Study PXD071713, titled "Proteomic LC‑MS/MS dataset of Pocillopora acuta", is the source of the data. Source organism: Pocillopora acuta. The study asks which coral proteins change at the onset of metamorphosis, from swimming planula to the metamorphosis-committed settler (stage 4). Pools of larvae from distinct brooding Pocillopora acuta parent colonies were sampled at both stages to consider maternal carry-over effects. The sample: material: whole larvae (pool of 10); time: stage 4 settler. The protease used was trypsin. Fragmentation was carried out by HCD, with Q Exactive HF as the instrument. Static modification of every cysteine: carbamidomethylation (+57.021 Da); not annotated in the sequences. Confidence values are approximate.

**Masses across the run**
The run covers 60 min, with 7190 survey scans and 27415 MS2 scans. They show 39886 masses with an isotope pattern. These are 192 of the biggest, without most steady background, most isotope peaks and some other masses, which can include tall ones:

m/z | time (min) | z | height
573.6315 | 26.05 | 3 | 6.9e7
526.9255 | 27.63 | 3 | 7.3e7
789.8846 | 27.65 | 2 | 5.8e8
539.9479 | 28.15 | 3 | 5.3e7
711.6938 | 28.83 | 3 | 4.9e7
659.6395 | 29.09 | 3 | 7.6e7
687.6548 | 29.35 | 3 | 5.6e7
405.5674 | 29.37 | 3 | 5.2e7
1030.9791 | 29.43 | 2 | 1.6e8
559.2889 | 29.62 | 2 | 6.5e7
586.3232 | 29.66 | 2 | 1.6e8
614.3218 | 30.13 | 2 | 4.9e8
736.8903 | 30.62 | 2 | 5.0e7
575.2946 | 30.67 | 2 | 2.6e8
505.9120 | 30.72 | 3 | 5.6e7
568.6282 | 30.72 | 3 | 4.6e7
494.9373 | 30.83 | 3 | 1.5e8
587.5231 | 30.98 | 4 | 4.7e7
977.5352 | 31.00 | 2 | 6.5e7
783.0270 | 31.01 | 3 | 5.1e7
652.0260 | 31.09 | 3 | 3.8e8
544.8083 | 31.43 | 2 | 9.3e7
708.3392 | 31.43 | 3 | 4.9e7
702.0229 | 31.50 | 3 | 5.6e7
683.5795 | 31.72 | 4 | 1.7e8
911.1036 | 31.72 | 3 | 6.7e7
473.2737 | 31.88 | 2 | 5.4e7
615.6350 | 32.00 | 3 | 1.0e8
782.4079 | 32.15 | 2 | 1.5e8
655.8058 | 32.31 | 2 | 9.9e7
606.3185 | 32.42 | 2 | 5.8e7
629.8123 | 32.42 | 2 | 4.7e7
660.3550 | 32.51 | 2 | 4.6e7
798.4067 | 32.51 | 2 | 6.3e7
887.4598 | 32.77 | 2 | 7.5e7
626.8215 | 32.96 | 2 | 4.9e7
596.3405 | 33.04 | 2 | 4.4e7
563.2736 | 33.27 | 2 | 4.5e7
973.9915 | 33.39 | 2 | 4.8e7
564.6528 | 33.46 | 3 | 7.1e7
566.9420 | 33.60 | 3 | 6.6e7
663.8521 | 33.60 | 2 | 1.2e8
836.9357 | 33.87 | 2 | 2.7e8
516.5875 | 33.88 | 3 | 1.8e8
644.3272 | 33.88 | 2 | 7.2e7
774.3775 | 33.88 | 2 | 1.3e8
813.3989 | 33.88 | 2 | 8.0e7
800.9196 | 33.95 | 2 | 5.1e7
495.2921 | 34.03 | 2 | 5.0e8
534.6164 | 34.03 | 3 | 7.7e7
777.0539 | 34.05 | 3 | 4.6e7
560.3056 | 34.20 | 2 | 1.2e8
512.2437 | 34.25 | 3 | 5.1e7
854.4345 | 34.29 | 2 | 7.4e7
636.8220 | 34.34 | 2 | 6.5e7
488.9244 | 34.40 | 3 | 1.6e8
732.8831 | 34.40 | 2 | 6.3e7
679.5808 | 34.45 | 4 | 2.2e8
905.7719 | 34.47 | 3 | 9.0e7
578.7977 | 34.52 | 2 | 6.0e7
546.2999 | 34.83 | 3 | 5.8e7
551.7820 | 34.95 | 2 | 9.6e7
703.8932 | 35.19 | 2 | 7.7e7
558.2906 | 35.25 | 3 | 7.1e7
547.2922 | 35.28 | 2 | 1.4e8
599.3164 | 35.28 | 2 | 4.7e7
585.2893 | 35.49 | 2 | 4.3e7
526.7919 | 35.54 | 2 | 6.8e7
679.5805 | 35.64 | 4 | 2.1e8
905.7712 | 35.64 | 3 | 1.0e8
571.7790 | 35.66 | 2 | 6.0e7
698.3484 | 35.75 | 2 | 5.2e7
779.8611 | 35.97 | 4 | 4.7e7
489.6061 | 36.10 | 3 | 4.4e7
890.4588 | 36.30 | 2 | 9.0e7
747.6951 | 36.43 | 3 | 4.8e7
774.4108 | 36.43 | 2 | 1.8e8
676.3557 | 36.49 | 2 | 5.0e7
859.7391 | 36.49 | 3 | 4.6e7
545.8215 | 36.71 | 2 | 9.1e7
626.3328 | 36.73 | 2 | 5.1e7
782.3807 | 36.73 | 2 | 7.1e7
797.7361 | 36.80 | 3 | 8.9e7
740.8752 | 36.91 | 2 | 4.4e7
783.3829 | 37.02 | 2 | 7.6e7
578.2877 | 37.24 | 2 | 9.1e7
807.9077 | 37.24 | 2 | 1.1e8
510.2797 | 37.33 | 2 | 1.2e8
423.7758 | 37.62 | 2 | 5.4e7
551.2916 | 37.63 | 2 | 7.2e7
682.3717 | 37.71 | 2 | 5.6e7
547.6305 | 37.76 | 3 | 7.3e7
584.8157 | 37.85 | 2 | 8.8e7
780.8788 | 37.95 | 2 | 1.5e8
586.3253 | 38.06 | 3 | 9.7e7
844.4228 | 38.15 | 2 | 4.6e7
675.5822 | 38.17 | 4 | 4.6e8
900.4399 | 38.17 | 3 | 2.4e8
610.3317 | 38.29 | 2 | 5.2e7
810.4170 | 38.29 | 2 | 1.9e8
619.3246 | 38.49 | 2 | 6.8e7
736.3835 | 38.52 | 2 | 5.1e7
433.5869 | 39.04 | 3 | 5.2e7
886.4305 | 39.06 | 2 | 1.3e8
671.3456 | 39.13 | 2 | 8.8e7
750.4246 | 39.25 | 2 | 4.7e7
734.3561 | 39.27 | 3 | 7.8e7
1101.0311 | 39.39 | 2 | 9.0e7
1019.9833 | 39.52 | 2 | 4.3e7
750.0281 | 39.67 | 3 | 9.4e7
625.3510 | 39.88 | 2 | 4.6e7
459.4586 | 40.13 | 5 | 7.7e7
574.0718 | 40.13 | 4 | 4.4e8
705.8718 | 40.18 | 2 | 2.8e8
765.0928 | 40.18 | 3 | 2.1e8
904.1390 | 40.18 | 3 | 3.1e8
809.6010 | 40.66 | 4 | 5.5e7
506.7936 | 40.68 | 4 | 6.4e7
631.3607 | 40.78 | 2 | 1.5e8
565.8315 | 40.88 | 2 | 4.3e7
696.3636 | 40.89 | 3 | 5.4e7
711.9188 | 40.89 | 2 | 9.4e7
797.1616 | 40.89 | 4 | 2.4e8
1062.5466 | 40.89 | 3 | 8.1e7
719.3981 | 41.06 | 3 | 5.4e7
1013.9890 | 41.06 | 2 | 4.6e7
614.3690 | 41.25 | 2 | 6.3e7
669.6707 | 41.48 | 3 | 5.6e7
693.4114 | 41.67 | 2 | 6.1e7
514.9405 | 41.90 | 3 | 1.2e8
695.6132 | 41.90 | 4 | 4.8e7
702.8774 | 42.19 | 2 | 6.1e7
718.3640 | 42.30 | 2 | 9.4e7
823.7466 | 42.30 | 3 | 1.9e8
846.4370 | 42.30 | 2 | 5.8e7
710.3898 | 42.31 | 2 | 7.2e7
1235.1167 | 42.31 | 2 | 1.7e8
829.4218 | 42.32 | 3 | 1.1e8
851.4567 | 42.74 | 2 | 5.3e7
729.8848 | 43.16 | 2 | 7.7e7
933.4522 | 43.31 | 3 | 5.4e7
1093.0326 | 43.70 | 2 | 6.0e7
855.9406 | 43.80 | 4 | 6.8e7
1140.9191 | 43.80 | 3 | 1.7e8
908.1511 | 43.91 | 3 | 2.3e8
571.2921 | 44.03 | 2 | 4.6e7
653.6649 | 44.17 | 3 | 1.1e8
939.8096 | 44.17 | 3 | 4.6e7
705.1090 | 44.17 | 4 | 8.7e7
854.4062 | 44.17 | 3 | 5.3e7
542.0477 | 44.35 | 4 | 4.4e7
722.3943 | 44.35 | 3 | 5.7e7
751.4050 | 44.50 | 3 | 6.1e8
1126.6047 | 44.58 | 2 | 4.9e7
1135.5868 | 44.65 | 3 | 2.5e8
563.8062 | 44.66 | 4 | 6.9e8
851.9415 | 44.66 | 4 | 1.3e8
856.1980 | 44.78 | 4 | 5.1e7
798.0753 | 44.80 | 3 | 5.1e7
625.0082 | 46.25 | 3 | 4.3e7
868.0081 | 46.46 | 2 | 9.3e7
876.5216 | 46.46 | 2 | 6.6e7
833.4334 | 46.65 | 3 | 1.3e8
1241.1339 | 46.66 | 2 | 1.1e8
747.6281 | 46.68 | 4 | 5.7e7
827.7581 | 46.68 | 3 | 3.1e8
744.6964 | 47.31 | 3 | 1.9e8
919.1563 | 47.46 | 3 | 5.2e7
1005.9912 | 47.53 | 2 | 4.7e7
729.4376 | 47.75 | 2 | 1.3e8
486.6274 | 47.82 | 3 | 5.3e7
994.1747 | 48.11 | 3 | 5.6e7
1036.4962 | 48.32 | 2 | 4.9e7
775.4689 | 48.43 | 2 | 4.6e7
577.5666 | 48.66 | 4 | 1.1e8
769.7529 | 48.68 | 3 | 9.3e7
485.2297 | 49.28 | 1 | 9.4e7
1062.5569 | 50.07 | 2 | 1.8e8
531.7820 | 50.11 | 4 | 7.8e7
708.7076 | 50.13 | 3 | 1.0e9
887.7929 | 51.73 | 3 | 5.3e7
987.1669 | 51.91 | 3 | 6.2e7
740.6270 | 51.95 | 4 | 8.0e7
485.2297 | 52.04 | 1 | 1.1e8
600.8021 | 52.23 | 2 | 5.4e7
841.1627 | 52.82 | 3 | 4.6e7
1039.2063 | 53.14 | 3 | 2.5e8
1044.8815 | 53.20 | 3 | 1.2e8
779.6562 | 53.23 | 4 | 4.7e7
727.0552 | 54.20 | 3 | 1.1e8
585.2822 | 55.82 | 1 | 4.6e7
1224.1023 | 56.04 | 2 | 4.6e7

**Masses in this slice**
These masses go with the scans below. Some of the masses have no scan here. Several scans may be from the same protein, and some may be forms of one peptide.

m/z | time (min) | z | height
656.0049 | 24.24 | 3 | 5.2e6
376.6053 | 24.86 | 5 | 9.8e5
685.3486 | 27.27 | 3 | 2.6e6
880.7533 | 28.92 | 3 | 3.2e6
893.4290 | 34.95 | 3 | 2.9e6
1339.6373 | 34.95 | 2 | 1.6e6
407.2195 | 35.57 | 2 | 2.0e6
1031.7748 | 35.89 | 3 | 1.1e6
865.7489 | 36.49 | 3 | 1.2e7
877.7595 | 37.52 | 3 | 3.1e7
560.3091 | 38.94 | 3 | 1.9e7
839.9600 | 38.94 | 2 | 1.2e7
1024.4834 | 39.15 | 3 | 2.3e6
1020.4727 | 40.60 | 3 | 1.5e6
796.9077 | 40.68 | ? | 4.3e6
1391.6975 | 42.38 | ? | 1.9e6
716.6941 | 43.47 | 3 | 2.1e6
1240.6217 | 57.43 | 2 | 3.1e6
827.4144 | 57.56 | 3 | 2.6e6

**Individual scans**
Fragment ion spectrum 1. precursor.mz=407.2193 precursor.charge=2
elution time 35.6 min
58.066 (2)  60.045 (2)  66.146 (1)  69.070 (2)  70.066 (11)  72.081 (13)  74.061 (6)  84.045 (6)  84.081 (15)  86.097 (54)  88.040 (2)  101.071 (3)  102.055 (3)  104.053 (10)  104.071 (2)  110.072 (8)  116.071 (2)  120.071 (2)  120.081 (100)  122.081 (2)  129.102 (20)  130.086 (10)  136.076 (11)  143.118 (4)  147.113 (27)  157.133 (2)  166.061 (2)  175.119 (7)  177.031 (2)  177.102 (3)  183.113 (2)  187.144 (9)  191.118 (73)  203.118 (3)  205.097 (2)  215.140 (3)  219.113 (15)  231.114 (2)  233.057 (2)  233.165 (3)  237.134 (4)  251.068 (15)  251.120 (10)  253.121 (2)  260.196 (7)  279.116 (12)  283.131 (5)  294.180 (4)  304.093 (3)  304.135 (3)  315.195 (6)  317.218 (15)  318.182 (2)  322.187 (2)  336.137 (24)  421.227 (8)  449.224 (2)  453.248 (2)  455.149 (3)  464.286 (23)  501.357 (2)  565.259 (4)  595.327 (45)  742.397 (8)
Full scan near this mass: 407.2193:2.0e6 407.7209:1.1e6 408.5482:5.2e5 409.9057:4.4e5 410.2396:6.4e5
Ions assigned: 147.113 = y1; 260.196 = y2; 317.218 = y3; 464.286 = y4; 595.327 = y5; 742.397 = y6; 219.113 = b2; 129.102 = y1-H2O; 130.086 = y1-NH3; 191.118 = a2; 177.102 = int FG-CO; 205.097 = int FG; 251.120 = int FM-CO; 279.116 = int FM; 318.182 = int FGI; 336.137 = int MFG; 449.224 = int MFGI; 84.081 = imm K-NH3; 86.097 = imm L/I; 104.053 = imm M; 120.081 = imm F
ID: AFMFGIK
ID confidence: firm
From: E1 ubiquitin-activating enzyme (pdam_00019099, A0A3M6UQS3, Pocillopora damicornis)

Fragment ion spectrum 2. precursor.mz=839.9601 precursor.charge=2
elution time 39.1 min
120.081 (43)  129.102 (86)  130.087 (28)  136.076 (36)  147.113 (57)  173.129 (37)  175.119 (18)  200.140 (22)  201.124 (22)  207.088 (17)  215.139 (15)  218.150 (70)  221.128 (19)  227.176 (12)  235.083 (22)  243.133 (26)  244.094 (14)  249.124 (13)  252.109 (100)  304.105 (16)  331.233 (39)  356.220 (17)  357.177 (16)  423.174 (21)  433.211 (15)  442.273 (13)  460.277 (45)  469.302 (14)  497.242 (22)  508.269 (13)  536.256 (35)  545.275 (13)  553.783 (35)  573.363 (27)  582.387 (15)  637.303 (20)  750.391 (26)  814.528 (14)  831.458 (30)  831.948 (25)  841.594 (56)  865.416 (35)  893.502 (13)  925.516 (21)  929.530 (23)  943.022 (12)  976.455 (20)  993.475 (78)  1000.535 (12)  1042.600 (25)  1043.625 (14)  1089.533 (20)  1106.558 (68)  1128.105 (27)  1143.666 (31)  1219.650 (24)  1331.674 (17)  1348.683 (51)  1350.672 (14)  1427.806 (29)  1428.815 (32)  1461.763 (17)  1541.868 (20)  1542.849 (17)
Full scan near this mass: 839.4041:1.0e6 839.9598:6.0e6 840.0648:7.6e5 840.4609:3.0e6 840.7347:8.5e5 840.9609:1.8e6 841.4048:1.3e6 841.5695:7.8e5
Ions assigned: 147.113 = y1; 218.150 = y2; 331.233 = y3; 460.277 = y4; 573.363 = y5; 929.530 = y8; 1143.666 = y10; 1427.806 = y13; 1541.868 = y14; 252.109 = b2; 423.174 = b4; 536.256 = b5; 637.303 = b6; 750.391 = b7; 865.416 = b8; 433.211 = b8++; 993.475 = b9; 497.242 = b9++; 1106.558 = b10; 553.783 = b10++; 1219.650 = b11; 1348.683 = b12; 1461.763 = b13; 129.102 = y1-H2O; 130.087 = y1-NH3; 200.140 = y2-H2O; 201.124 = y2-NH3; 235.083 = b2-NH3; 976.455 = b9-NH3; 1089.533 = b10-NH3; 545.275 = b10-NH3++; 215.139 = int LT; 227.176 = int II; 243.133 = int IE; 244.094 = int DQ; 356.220 = int IIE; 357.177 = int LDQ; 469.302 = int IIEI; 1428.815 = y13 M+1
ID: HNGNLTLDQIIEIAK
ID confidence: firm
From: Large ribosomal subunit protein uL11 (pdam_00007957, A0A3M6UF07, Pocillopora damicornis)

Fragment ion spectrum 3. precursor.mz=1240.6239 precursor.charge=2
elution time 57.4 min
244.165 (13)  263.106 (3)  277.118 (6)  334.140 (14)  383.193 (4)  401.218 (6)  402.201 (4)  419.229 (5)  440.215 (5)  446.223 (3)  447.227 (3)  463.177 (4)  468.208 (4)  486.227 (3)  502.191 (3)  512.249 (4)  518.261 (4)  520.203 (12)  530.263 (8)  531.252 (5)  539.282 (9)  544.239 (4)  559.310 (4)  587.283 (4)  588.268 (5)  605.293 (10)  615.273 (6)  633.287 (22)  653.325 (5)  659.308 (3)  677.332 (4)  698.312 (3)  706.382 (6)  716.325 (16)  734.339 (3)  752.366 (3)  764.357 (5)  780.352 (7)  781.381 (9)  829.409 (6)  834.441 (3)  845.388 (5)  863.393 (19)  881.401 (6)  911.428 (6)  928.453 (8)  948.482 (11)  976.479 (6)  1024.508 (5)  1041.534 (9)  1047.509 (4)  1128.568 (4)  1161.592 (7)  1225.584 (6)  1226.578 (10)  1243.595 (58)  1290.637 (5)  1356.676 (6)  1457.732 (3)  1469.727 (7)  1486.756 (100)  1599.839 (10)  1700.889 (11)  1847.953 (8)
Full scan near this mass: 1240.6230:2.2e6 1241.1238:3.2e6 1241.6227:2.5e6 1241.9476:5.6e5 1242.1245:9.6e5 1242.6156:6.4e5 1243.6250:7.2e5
Ions assigned: 244.165 = y2; 446.223 = y4; 559.310 = y5; 706.382 = y6; 834.441 = y7; 948.482 = y8; 1161.592 = y10; 1290.637 = y11; 1486.756 = y13; 1599.839 = y14; 1700.889 = y15; 1847.953 = y16; 334.140 = b3; 463.177 = b4; 520.203 = b5; 633.287 = b6; 780.352 = b7; 881.401 = b8; 1469.727 = y13-NH3; 502.191 = b5-H2O; 615.273 = b6-H2O; 863.393 = b8-H2O; 976.479 = b9-H2O; 605.293 = a6; 752.366 = a7; 277.118 = int FE; 419.229 = int GLFT; 440.215 = int PVEN; 447.227 = int FEGL; 539.282 = int PVENV; 653.325 = int PVENVN
ID: DAFEGLFTIPVENVNQFLSDPK
ID confidence: firm
From: E1 ubiquitin-activating enzyme (pdam_00019099, A0A3M6UQS3, Pocillopora damicornis)

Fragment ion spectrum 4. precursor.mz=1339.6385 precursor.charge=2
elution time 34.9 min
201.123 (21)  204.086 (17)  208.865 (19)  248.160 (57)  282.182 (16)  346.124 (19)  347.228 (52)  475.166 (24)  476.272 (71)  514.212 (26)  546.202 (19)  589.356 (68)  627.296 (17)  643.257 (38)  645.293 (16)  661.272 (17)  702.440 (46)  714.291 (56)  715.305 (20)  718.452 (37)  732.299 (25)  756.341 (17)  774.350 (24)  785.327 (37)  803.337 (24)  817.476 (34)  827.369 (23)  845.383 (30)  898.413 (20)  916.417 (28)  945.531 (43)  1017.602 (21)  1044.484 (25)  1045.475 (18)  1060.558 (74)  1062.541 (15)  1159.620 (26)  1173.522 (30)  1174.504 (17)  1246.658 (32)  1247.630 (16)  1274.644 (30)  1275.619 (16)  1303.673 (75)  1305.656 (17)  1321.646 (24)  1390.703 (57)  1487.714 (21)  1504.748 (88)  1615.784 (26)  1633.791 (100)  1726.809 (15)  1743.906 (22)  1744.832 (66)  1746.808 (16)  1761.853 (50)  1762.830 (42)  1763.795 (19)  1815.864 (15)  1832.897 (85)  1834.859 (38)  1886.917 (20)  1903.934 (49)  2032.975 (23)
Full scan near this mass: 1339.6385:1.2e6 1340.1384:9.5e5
Ions assigned: 248.160 = y2; 347.228 = y3; 476.272 = y4; 589.356 = y5; 702.440 = y6; 817.476 = y7; 945.531 = y8; 1060.558 = y9; 1159.620 = y10; 1246.658 = y11; 1303.673 = y12; 1390.703 = y13; 1504.748 = y14; 1633.791 = y15; 1761.853 = y16; 1832.897 = y17; 1903.934 = y18; 2032.975 = y19; 201.123 = b2; 774.350 = b7; 845.383 = b8; 916.417 = b9; 1044.484 = b10; 1173.522 = b11; 1487.714 = y14-NH3; 1615.784 = y15-H2O; 1744.832 = y16-NH3; 1815.864 = y17-NH3; 1886.917 = y18-NH3; 282.182 = b3-H2O; 627.296 = b6-H2O; 756.341 = b7-H2O; 827.369 = b8-H2O; 898.413 = b9-H2O; 346.124 = int TDE; 475.166 = int TDEE
ID: ISVTDEEAAQENSGSVDQDILEVTK isolated at M+1
ID confidence: firm
From: E1 ubiquitin-activating enzyme (pdam_00019099, A0A3M6UQS3, Pocillopora damicornis)

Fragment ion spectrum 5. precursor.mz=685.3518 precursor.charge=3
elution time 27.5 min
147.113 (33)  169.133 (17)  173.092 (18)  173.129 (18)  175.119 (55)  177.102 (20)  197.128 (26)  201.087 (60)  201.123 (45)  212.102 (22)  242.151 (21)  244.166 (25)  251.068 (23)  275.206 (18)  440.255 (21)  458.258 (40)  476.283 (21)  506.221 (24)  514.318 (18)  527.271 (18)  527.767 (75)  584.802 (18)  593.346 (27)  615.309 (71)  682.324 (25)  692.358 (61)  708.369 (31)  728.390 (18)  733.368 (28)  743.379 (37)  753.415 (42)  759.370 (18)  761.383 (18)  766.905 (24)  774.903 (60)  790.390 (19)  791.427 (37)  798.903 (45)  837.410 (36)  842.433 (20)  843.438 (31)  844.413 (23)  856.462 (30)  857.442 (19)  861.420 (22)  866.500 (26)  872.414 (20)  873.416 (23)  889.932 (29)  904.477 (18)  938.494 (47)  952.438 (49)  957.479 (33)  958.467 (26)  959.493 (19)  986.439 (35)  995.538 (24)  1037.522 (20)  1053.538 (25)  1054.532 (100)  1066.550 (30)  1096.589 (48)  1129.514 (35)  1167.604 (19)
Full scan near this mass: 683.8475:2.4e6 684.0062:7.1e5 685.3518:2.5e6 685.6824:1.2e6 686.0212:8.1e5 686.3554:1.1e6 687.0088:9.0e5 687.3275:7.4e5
Ions assigned: 147.113 = y1; 275.206 = y2; 753.415 = y6; 866.500 = y7; 995.538 = y8; 1096.589 = y9; 798.903 = y14++; 173.092 = b3++; 458.258 = b4; 759.370 = b7; 958.467 = b9; 766.905 = y14-CH4SO++; 790.390 = y14-NH3++; 440.255 = b4-H2O
ID: TDKLPGM(ox)QATEIYDSIKK
ID confidence: tentative
Not ruled out: TDKLP(ox)GMQATEIYDSIKK [speculative]
The doubt is over which residue is modified.
From: E1 ubiquitin-activating enzyme (pdam_00019099, A0A3M6UQS3, Pocillopora damicornis), if the peptide is right

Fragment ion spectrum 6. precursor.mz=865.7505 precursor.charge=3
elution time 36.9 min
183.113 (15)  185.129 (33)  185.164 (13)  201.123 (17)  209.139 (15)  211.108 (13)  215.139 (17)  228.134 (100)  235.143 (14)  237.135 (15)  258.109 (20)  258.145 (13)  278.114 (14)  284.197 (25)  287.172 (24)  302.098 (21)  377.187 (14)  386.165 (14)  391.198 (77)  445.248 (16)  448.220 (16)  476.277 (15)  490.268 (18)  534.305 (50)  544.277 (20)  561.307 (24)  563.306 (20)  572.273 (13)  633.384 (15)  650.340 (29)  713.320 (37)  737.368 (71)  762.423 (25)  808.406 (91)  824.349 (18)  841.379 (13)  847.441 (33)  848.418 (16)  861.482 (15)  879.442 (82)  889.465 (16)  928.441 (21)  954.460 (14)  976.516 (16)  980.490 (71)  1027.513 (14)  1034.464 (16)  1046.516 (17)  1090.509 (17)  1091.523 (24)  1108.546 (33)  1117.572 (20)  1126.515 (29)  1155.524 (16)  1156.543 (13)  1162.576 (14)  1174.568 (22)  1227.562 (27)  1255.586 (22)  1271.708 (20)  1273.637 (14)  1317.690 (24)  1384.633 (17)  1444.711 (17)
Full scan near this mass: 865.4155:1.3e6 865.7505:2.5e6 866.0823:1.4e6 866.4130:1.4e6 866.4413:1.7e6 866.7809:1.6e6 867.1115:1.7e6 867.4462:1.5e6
Ions assigned: 534.305 = y4; 633.384 = y5; 762.423 = y6; 861.482 = y7; 976.516 = y8; 1162.576 = y10; 1034.464 = y17++; 1155.524 = y19++; 185.129 = b2; 284.197 = b3; 544.277 = y9-H2O++
ID: ALVLELCCNDKDGEDVEVPYVR isolated at M+2
ID confidence: good
From: E1 ubiquitin-activating enzyme (pdam_00019099, A0A3M6UQS3, Pocillopora damicornis)

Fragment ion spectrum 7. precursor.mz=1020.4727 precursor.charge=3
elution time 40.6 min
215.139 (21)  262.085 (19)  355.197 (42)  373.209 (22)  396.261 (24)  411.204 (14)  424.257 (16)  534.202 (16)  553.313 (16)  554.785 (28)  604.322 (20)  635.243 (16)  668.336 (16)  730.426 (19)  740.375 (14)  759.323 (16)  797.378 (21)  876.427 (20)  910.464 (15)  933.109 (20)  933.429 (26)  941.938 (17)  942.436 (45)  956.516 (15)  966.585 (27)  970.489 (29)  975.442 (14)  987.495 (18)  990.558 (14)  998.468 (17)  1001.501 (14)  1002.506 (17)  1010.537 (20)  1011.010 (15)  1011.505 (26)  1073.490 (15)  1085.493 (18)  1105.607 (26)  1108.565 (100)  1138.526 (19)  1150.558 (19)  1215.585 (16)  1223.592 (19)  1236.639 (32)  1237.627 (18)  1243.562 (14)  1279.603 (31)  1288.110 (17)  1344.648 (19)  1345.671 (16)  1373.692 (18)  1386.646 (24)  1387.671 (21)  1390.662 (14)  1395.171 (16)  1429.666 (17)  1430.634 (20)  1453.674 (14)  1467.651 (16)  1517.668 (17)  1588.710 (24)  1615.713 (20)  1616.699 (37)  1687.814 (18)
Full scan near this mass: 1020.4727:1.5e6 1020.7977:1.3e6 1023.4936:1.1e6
Ions assigned: 730.426 = y7; 990.558 = y9; 1105.607 = y10; 553.313 = y10++; 1236.639 = y11; 1373.692 = y12; 262.085 = b2; 998.468 = precursor-CH4SO+++
ID: M(ox)NPVDFEKDDDTNFHMDFIVAASNLR isolated at M+2
ID confidence: tentative
Not ruled out: M(ox)NPVDFEKDDDTN(deam)FHMDFIVAASNLR isolated at M+1 [speculative]
A deamidated peptide is hard to tell from a heavier isotope of the unmodified one.
From: E1 ubiquitin-activating enzyme (pdam_00019099, A0A3M6UQS3, Pocillopora damicornis), if the peptide is right

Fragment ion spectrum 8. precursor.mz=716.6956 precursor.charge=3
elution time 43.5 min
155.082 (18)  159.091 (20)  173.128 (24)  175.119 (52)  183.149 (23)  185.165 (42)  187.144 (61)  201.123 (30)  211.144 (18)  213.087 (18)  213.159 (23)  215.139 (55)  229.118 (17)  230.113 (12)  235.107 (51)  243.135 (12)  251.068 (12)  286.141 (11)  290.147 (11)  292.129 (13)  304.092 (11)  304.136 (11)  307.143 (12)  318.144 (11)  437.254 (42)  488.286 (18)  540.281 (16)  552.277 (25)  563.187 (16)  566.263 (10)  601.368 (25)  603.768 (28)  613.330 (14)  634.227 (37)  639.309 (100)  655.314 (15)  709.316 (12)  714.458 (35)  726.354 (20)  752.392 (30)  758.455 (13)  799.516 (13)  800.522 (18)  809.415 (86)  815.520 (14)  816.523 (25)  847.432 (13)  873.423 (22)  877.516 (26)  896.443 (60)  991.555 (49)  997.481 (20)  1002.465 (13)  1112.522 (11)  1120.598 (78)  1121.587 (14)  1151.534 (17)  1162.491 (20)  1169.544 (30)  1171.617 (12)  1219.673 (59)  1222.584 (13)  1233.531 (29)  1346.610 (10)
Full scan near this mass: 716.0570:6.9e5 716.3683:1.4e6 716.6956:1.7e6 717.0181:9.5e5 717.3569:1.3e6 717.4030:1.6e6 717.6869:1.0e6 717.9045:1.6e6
Ions assigned: 175.119 = y1; 437.254 = y3; 552.277 = y4; 639.309 = y5; 752.392 = y6; 809.415 = y7; 896.443 = y8; 1112.522 = y10; 1169.544 = y11; 213.159 = b2; 1151.534 = y11-H2O; 613.330 = b6-H2O; 847.432 = b8-H2O; 185.165 = a2; 286.141 = int IGD; 318.144 = int GPY
ID: VLGPYTFSIGDTSGLSDYVR isolated at M+1
ID confidence: firm
From: E1 ubiquitin-activating enzyme (pdam_00019099, A0A3M6UQS3, Pocillopora damicornis)

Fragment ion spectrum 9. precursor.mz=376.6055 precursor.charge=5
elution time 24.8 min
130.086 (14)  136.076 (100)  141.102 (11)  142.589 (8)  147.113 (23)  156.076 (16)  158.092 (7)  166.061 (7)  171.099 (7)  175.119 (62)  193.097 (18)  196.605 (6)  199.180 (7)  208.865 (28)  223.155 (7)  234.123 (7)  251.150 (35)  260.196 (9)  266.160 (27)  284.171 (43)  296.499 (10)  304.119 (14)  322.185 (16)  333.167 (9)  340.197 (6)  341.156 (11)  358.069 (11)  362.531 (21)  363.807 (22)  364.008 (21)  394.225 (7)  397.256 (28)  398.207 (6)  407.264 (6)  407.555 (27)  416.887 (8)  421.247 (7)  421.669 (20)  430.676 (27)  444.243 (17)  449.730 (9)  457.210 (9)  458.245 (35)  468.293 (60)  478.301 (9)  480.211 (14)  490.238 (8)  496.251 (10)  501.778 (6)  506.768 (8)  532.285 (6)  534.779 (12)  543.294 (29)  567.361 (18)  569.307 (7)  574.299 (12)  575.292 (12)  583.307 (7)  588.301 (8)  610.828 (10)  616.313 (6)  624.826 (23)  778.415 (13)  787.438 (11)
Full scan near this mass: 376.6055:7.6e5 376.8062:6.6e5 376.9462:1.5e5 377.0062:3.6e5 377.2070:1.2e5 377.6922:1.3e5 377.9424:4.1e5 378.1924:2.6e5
Ions assigned: 147.113 = y1; 284.171 = y2; 142.589 = y2++; 397.256 = y3; 468.293 = y4; 567.361 = y5; 787.438 = y7; 394.225 = y7++; 490.238 = b8++; 575.292 = b10++; 130.086 = y1-NH3; 266.160 = y2-H2O; 778.415 = b7-CH4SO; 363.807 = precursor-CH4SO^5; 322.185 = int ALH; 136.076 = imm Y; 364.008 = precursor-CH4SO^5 M+1
ID: M(ox)ERPAQLHLGYVALHK
ID confidence: firm
From: a variant or close relative of E1 ubiquitin-activating enzyme (pdam_00019099, A0A3M6UQS3, Pocillopora damicornis)

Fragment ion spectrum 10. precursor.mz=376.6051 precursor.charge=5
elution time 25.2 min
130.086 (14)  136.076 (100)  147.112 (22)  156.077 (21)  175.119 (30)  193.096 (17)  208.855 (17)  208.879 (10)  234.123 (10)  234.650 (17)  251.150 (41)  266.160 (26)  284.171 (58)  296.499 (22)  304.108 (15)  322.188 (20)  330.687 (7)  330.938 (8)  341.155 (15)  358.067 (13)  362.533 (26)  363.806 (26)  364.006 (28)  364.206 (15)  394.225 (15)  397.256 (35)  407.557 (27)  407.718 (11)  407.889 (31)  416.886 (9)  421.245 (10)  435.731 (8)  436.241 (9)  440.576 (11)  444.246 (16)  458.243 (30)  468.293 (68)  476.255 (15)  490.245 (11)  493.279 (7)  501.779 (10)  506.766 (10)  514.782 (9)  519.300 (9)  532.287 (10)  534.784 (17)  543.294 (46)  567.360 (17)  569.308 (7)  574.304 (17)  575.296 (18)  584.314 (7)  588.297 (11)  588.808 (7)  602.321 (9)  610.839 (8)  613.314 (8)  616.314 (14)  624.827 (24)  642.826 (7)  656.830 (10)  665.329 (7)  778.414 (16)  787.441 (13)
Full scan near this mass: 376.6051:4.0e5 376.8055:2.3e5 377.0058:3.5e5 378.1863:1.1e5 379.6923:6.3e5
The same precursor as scan 9 and at about the same time. Recurring here: that scan's b10++, y1, y2, y3, y4, y5, y7 and y7++.
Ions assigned: 147.112 = y1; 284.171 = y2; 397.256 = y3; 468.293 = y4; 234.650 = y4++; 567.360 = y5; 787.441 = y7; 394.225 = y7++; 519.300 = y9++; 490.245 = b8++; 575.296 = b10++; 656.830 = b11++; 130.086 = y1-NH3; 266.160 = y2-H2O; 363.806 = precursor-CH4SO^5; 322.188 = int ALH; 136.076 = imm Y; 364.006 = precursor-CH4SO^5 M+1; 364.206 = precursor-CH4SO^5 M+2
ID: M(ox)ERPAQLHLGYVALHK
ID confidence: firm
From: a variant or close relative of E1 ubiquitin-activating enzyme (pdam_00019099, A0A3M6UQS3, Pocillopora damicornis)

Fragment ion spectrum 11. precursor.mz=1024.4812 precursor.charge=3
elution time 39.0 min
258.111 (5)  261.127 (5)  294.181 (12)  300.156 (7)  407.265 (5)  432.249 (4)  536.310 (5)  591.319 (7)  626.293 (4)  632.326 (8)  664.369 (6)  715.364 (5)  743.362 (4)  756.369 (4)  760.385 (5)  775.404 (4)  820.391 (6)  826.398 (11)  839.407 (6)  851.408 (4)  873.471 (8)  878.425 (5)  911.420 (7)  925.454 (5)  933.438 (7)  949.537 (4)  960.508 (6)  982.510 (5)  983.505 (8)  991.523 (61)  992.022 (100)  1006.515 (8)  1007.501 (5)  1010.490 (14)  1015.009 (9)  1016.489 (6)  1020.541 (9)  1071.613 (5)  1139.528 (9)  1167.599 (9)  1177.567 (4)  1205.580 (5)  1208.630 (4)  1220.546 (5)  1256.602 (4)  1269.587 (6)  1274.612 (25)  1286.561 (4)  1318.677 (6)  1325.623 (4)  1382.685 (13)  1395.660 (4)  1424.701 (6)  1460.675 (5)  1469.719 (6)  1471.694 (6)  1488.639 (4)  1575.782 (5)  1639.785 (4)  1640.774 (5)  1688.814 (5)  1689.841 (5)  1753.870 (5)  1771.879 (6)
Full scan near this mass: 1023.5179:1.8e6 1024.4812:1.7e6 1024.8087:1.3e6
Ions assigned: 432.249 = y4; 632.326 = y6; 760.385 = y7; 873.471 = y8; 1020.541 = y9; 1167.599 = y10; 1382.685 = y12; 1469.719 = y13; 911.420 = b9; 1010.490 = b10; 1139.528 = b11; 1286.561 = b12; 1488.639 = b14; 743.362 = y7-NH3
ID: SVTLHDSGNVEM(ox)SDLSSQFFLQAEDIGK isolated at M+1
ID confidence: good
From: E1 ubiquitin-activating enzyme (pdam_00019099, A0A3M6UQS3, Pocillopora damicornis)

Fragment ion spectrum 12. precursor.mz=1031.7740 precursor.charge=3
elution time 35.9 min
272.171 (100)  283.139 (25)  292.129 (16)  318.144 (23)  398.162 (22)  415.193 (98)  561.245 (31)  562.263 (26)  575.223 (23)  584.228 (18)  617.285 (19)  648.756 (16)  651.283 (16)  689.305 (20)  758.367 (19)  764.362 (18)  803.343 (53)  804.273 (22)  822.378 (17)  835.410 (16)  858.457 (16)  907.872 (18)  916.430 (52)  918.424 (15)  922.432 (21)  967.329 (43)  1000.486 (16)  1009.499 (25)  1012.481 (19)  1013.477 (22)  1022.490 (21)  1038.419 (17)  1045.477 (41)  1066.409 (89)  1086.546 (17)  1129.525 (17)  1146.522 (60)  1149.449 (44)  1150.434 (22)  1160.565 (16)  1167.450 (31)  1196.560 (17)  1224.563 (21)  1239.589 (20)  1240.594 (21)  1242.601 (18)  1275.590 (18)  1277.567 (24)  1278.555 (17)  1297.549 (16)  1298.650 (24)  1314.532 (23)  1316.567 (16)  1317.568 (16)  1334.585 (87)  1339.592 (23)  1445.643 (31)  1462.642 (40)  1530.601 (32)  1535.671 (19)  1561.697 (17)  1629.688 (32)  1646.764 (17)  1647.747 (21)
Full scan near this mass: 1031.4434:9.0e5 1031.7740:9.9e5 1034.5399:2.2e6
Ions assigned: 272.171 = y2; 561.245 = y4; 689.305 = y5; 803.343 = y6; 916.430 = y7; 1045.477 = y8; 1146.522 = y9; 1277.567 = y10; 1334.585 = y11; 1462.642 = y12; 1561.697 = y13; 804.273 = b7; 967.329 = b8; 1066.409 = b9; 1167.450 = b10; 584.228 = b10++; 1314.532 = b11; 1530.601 = b13; 1629.688 = b14; 907.872 = b16++; 1316.567 = y11-H2O; 1317.568 = y11-NH3; 1445.643 = y12-NH3; 1149.449 = b10-H2O; 575.223 = b10-H2O++; 648.756 = b11-H2O++; 1038.419 = a9
ID: HGYESDDYVTFSEVQGMTELNQCEPR isolated at M+2
ID confidence: firm
From: E1 ubiquitin-activating enzyme (pdam_00019099, A0A3M6UQS3, Pocillopora damicornis)

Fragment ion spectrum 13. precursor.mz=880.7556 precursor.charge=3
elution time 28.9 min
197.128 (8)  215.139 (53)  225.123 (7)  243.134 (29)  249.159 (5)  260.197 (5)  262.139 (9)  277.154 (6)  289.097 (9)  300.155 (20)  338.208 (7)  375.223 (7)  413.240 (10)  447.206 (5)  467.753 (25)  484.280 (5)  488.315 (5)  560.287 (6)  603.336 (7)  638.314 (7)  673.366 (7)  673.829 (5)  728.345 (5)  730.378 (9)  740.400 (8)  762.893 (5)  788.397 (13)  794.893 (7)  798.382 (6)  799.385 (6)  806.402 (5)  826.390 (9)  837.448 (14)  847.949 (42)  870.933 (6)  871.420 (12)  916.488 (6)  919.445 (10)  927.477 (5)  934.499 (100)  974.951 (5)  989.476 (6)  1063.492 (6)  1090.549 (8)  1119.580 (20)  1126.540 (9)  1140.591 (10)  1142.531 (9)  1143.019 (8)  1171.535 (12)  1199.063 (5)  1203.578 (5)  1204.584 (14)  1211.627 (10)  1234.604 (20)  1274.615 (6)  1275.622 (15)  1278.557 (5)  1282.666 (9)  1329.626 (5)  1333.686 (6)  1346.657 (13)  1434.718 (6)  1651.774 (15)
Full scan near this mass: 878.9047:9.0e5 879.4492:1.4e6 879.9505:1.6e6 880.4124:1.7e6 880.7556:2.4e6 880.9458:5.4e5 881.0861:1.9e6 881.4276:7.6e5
Ions assigned: 262.139 = y2; 375.223 = y3; 488.315 = y4; 603.336 = y5; 740.400 = y6; 837.448 = y7; 934.499 = y8; 467.753 = y8++; 1119.580 = y10; 560.287 = y10++; 1234.604 = y11; 1333.686 = y12; 1434.718 = y13; 1651.774 = y15; 826.390 = y15++; 919.445 = y17++; 1063.492 = y19++; 1142.531 = y21++; 1199.063 = y22++; 243.134 = b2; 413.240 = b4; 916.488 = y8-H2O; 974.951 = y18-NH3++; 225.123 = b2-H2O; 338.208 = b3-H2O; 215.139 = a2; 289.097 = int CQ; 673.366 = int PPHDII
ID: EILGTCQSVGCTVDGQPPHDIIDK isolated at M+1
ID confidence: firm
From: Large ribosomal subunit protein uL11 (pdam_00007957, A0A3M6UF07, Pocillopora damicornis)

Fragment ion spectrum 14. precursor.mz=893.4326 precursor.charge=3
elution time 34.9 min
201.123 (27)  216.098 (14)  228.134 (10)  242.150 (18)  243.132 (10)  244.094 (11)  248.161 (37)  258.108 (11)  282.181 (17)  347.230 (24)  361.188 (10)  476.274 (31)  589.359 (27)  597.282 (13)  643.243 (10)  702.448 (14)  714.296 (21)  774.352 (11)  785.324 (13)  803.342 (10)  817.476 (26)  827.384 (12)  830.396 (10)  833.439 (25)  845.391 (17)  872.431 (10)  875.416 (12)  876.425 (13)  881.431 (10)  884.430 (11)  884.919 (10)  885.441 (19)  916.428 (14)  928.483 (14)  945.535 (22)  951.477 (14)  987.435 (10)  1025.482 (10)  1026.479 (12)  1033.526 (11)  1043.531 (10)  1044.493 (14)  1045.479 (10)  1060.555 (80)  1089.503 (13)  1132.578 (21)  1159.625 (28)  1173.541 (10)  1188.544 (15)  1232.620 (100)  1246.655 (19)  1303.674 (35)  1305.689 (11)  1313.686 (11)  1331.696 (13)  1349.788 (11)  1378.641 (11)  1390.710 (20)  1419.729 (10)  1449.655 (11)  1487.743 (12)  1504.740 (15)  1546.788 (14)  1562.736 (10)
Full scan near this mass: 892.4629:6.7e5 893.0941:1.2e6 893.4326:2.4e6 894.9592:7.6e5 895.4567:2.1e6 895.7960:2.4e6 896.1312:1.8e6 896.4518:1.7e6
Ions assigned: 248.161 = y2; 347.230 = y3; 476.274 = y4; 589.359 = y5; 702.448 = y6; 817.476 = y7; 945.535 = y8; 1060.555 = y9; 1159.625 = y10; 1246.655 = y11; 1303.674 = y12; 1390.710 = y13; 1504.740 = y14; 881.431 = y16++; 201.123 = b2; 774.352 = b7; 845.391 = b8; 916.428 = b9; 1044.493 = b10; 1173.541 = b11; 1043.531 = y9-NH3; 1487.743 = y14-NH3; 872.431 = y16-H2O++; 282.181 = b3-H2O; 827.384 = b8-H2O; 1026.479 = b10-H2O; 216.098 = int EN-CO; 243.132 = int LE; 244.094 = int EN; 258.108 = int QE
ID: ISVTDEEAAQENSGSVDQDILEVTK isolated at M+1
ID confidence: firm
From: E1 ubiquitin-activating enzyme (pdam_00019099, A0A3M6UQS3, Pocillopora damicornis)

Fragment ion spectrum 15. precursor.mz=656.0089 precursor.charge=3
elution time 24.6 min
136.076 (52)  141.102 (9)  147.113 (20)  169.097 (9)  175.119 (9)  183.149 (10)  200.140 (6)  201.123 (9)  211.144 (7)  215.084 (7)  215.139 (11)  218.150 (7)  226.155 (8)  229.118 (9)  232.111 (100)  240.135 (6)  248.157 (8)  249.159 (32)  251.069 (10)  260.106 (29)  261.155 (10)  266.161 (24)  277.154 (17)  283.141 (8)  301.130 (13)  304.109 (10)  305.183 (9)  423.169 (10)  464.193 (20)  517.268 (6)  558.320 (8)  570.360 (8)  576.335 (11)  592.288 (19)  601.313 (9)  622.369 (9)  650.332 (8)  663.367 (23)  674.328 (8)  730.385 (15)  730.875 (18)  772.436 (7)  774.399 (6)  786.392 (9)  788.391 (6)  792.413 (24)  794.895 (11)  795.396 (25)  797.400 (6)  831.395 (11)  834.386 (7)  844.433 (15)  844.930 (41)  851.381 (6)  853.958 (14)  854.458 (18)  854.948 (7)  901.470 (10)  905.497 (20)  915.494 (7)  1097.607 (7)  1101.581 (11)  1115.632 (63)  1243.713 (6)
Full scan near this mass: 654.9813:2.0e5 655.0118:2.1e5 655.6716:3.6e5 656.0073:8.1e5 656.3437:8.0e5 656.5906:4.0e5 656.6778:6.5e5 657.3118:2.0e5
Ions assigned: 147.113 = y1; 248.157 = y2; 305.183 = y3; 576.335 = y6; 663.367 = y7; 792.413 = y8; 905.497 = y9; 1115.632 = y11; 558.320 = y11++; 1243.713 = y12; 622.369 = y12++; 772.436 = y14++; 853.958 = y15++; 260.106 = b2; 423.169 = b3; 851.381 = b6; 201.123 = y4-NH3++; 774.399 = y8-H2O; 1097.607 = y11-H2O; 232.111 = a2; 650.332 = precursor-NH3+++; 183.149 = int PL-CO; 211.144 = int PL; 215.139 = int TL; 226.155 = int KP; 266.161 = int HK; 301.130 = int YH; 464.193 = int YYH; 592.288 = int YYHK; 136.076 = imm Y; 854.458 = y15++ M+1
ID: CVYYHKPLLESGTLGTK
ID confidence: firm
From: E1 ubiquitin-activating enzyme (pdam_00019099, A0A3M6UQS3, Pocillopora damicornis)

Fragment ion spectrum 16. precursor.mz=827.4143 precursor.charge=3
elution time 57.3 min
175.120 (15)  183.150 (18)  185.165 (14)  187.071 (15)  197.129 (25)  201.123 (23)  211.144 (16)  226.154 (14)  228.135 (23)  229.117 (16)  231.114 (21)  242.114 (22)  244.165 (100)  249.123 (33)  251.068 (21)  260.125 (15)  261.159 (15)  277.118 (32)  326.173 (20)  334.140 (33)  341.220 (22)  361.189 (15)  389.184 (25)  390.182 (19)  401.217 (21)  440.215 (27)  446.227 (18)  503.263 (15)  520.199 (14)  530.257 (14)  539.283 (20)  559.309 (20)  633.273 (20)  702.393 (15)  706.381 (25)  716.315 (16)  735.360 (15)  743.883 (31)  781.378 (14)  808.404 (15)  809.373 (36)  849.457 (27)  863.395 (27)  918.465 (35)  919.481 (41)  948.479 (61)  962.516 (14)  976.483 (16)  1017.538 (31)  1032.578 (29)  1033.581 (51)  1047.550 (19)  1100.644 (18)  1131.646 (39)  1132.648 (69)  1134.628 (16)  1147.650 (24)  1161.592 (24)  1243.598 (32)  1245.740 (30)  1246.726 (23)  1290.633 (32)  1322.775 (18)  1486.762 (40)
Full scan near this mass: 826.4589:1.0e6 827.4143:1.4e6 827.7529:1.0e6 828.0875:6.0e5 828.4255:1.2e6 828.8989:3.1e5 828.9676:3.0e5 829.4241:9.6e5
The same neutral mass as scan 3, at another charge and at about the same time. Recurring here: scan 3's y2, y4, y5, y6, y8, y10, y11 and y13.
Ions assigned: 244.165 = y2; 446.227 = y4; 559.309 = y5; 706.381 = y6; 948.479 = y8; 1047.550 = y9; 1161.592 = y10; 1290.633 = y11; 1486.762 = y13; 743.883 = y13++; 187.071 = b2; 334.140 = b3; 520.199 = b5; 226.154 = y2-H2O; 735.360 = y13-NH3++; 863.395 = b8-H2O; 976.483 = b9-H2O; 326.173 = int PVE; 440.215 = int PVEN; 503.263 = int NQFL; 539.283 = int PVENV
ID: DAFEGLFTIPVENVNQFLSDPK
ID confidence: firm
From: E1 ubiquitin-activating enzyme (pdam_00019099, A0A3M6UQS3, Pocillopora damicornis)

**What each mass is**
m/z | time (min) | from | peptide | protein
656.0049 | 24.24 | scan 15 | CVYYHKPLLESGTLGTK | E1 ubiquitin-activating enzyme (A0A3M6UQS3)
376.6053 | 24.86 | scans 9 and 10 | M(ox)ERPAQLHLGYVALHK | a variant or close relative of E1 ubiquitin-activating enzyme (A0A3M6UQS3)
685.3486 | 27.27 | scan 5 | TDKLPGM(ox)QATEIYDSIKK (only a guess) | E1 ubiquitin-activating enzyme (A0A3M6UQS3), if the peptide is right
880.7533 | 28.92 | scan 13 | EILGTCQSVGCTVDGQPPHDIIDK isolated at M+1 | Large ribosomal subunit protein uL11 (A0A3M6UF07)
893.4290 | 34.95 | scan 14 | ISVTDEEAAQENSGSVDQDILEVTK isolated at M+1 | E1 ubiquitin-activating enzyme (A0A3M6UQS3)
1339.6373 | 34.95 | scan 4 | ISVTDEEAAQENSGSVDQDILEVTK isolated at M+1 | E1 ubiquitin-activating enzyme (A0A3M6UQS3)
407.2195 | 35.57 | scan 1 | AFMFGIK | E1 ubiquitin-activating enzyme (A0A3M6UQS3)
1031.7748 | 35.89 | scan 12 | HGYESDDYVTFSEVQGMTELNQCEPR isolated at M+2 | E1 ubiquitin-activating enzyme (A0A3M6UQS3)
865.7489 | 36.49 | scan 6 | ALVLELCCNDKDGEDVEVPYVR isolated at M+2 | E1 ubiquitin-activating enzyme (A0A3M6UQS3)
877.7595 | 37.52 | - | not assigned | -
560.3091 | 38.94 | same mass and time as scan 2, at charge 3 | HNGNLTLDQIIEIAK | Large ribosomal subunit protein uL11 (A0A3M6UF07)
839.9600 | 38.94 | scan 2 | HNGNLTLDQIIEIAK | Large ribosomal subunit protein uL11 (A0A3M6UF07)
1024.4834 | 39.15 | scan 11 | SVTLHDSGNVEM(ox)SDLSSQFFLQAEDIGK isolated at M+1 | E1 ubiquitin-activating enzyme (A0A3M6UQS3)
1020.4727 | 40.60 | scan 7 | M(ox)NPVDFEKDDDTNFHMDFIVAASNLR isolated at M+2 (only a guess) | E1 ubiquitin-activating enzyme (A0A3M6UQS3), if the peptide is right
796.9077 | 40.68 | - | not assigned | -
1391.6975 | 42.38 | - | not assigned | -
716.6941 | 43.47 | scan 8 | VLGPYTFSIGDTSGLSDYVR isolated at M+1 | E1 ubiquitin-activating enzyme (A0A3M6UQS3)
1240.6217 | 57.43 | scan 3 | DAFEGLFTIPVENVNQFLSDPK | E1 ubiquitin-activating enzyme (A0A3M6UQS3)
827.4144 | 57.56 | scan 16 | DAFEGLFTIPVENVNQFLSDPK | E1 ubiquitin-activating enzyme (A0A3M6UQS3)

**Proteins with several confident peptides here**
- Scans 1, 3, 4, 6, 8, 9, 10, 11, 12, 14, 15 and 16: 9 peptides of E1 ubiquitin-activating enzyme (pdam_00019099, A0A3M6UQS3, Pocillopora damicornis) or of its close relatives. Scans 5 and 7 may belong here too.
- Scans 2 and 13: 2 peptides of Large ribosomal subunit protein uL11 (pdam_00007957, A0A3M6UF07, Pocillopora damicornis). These scans cover residues 100-114 and 131-154 of its 208 residues.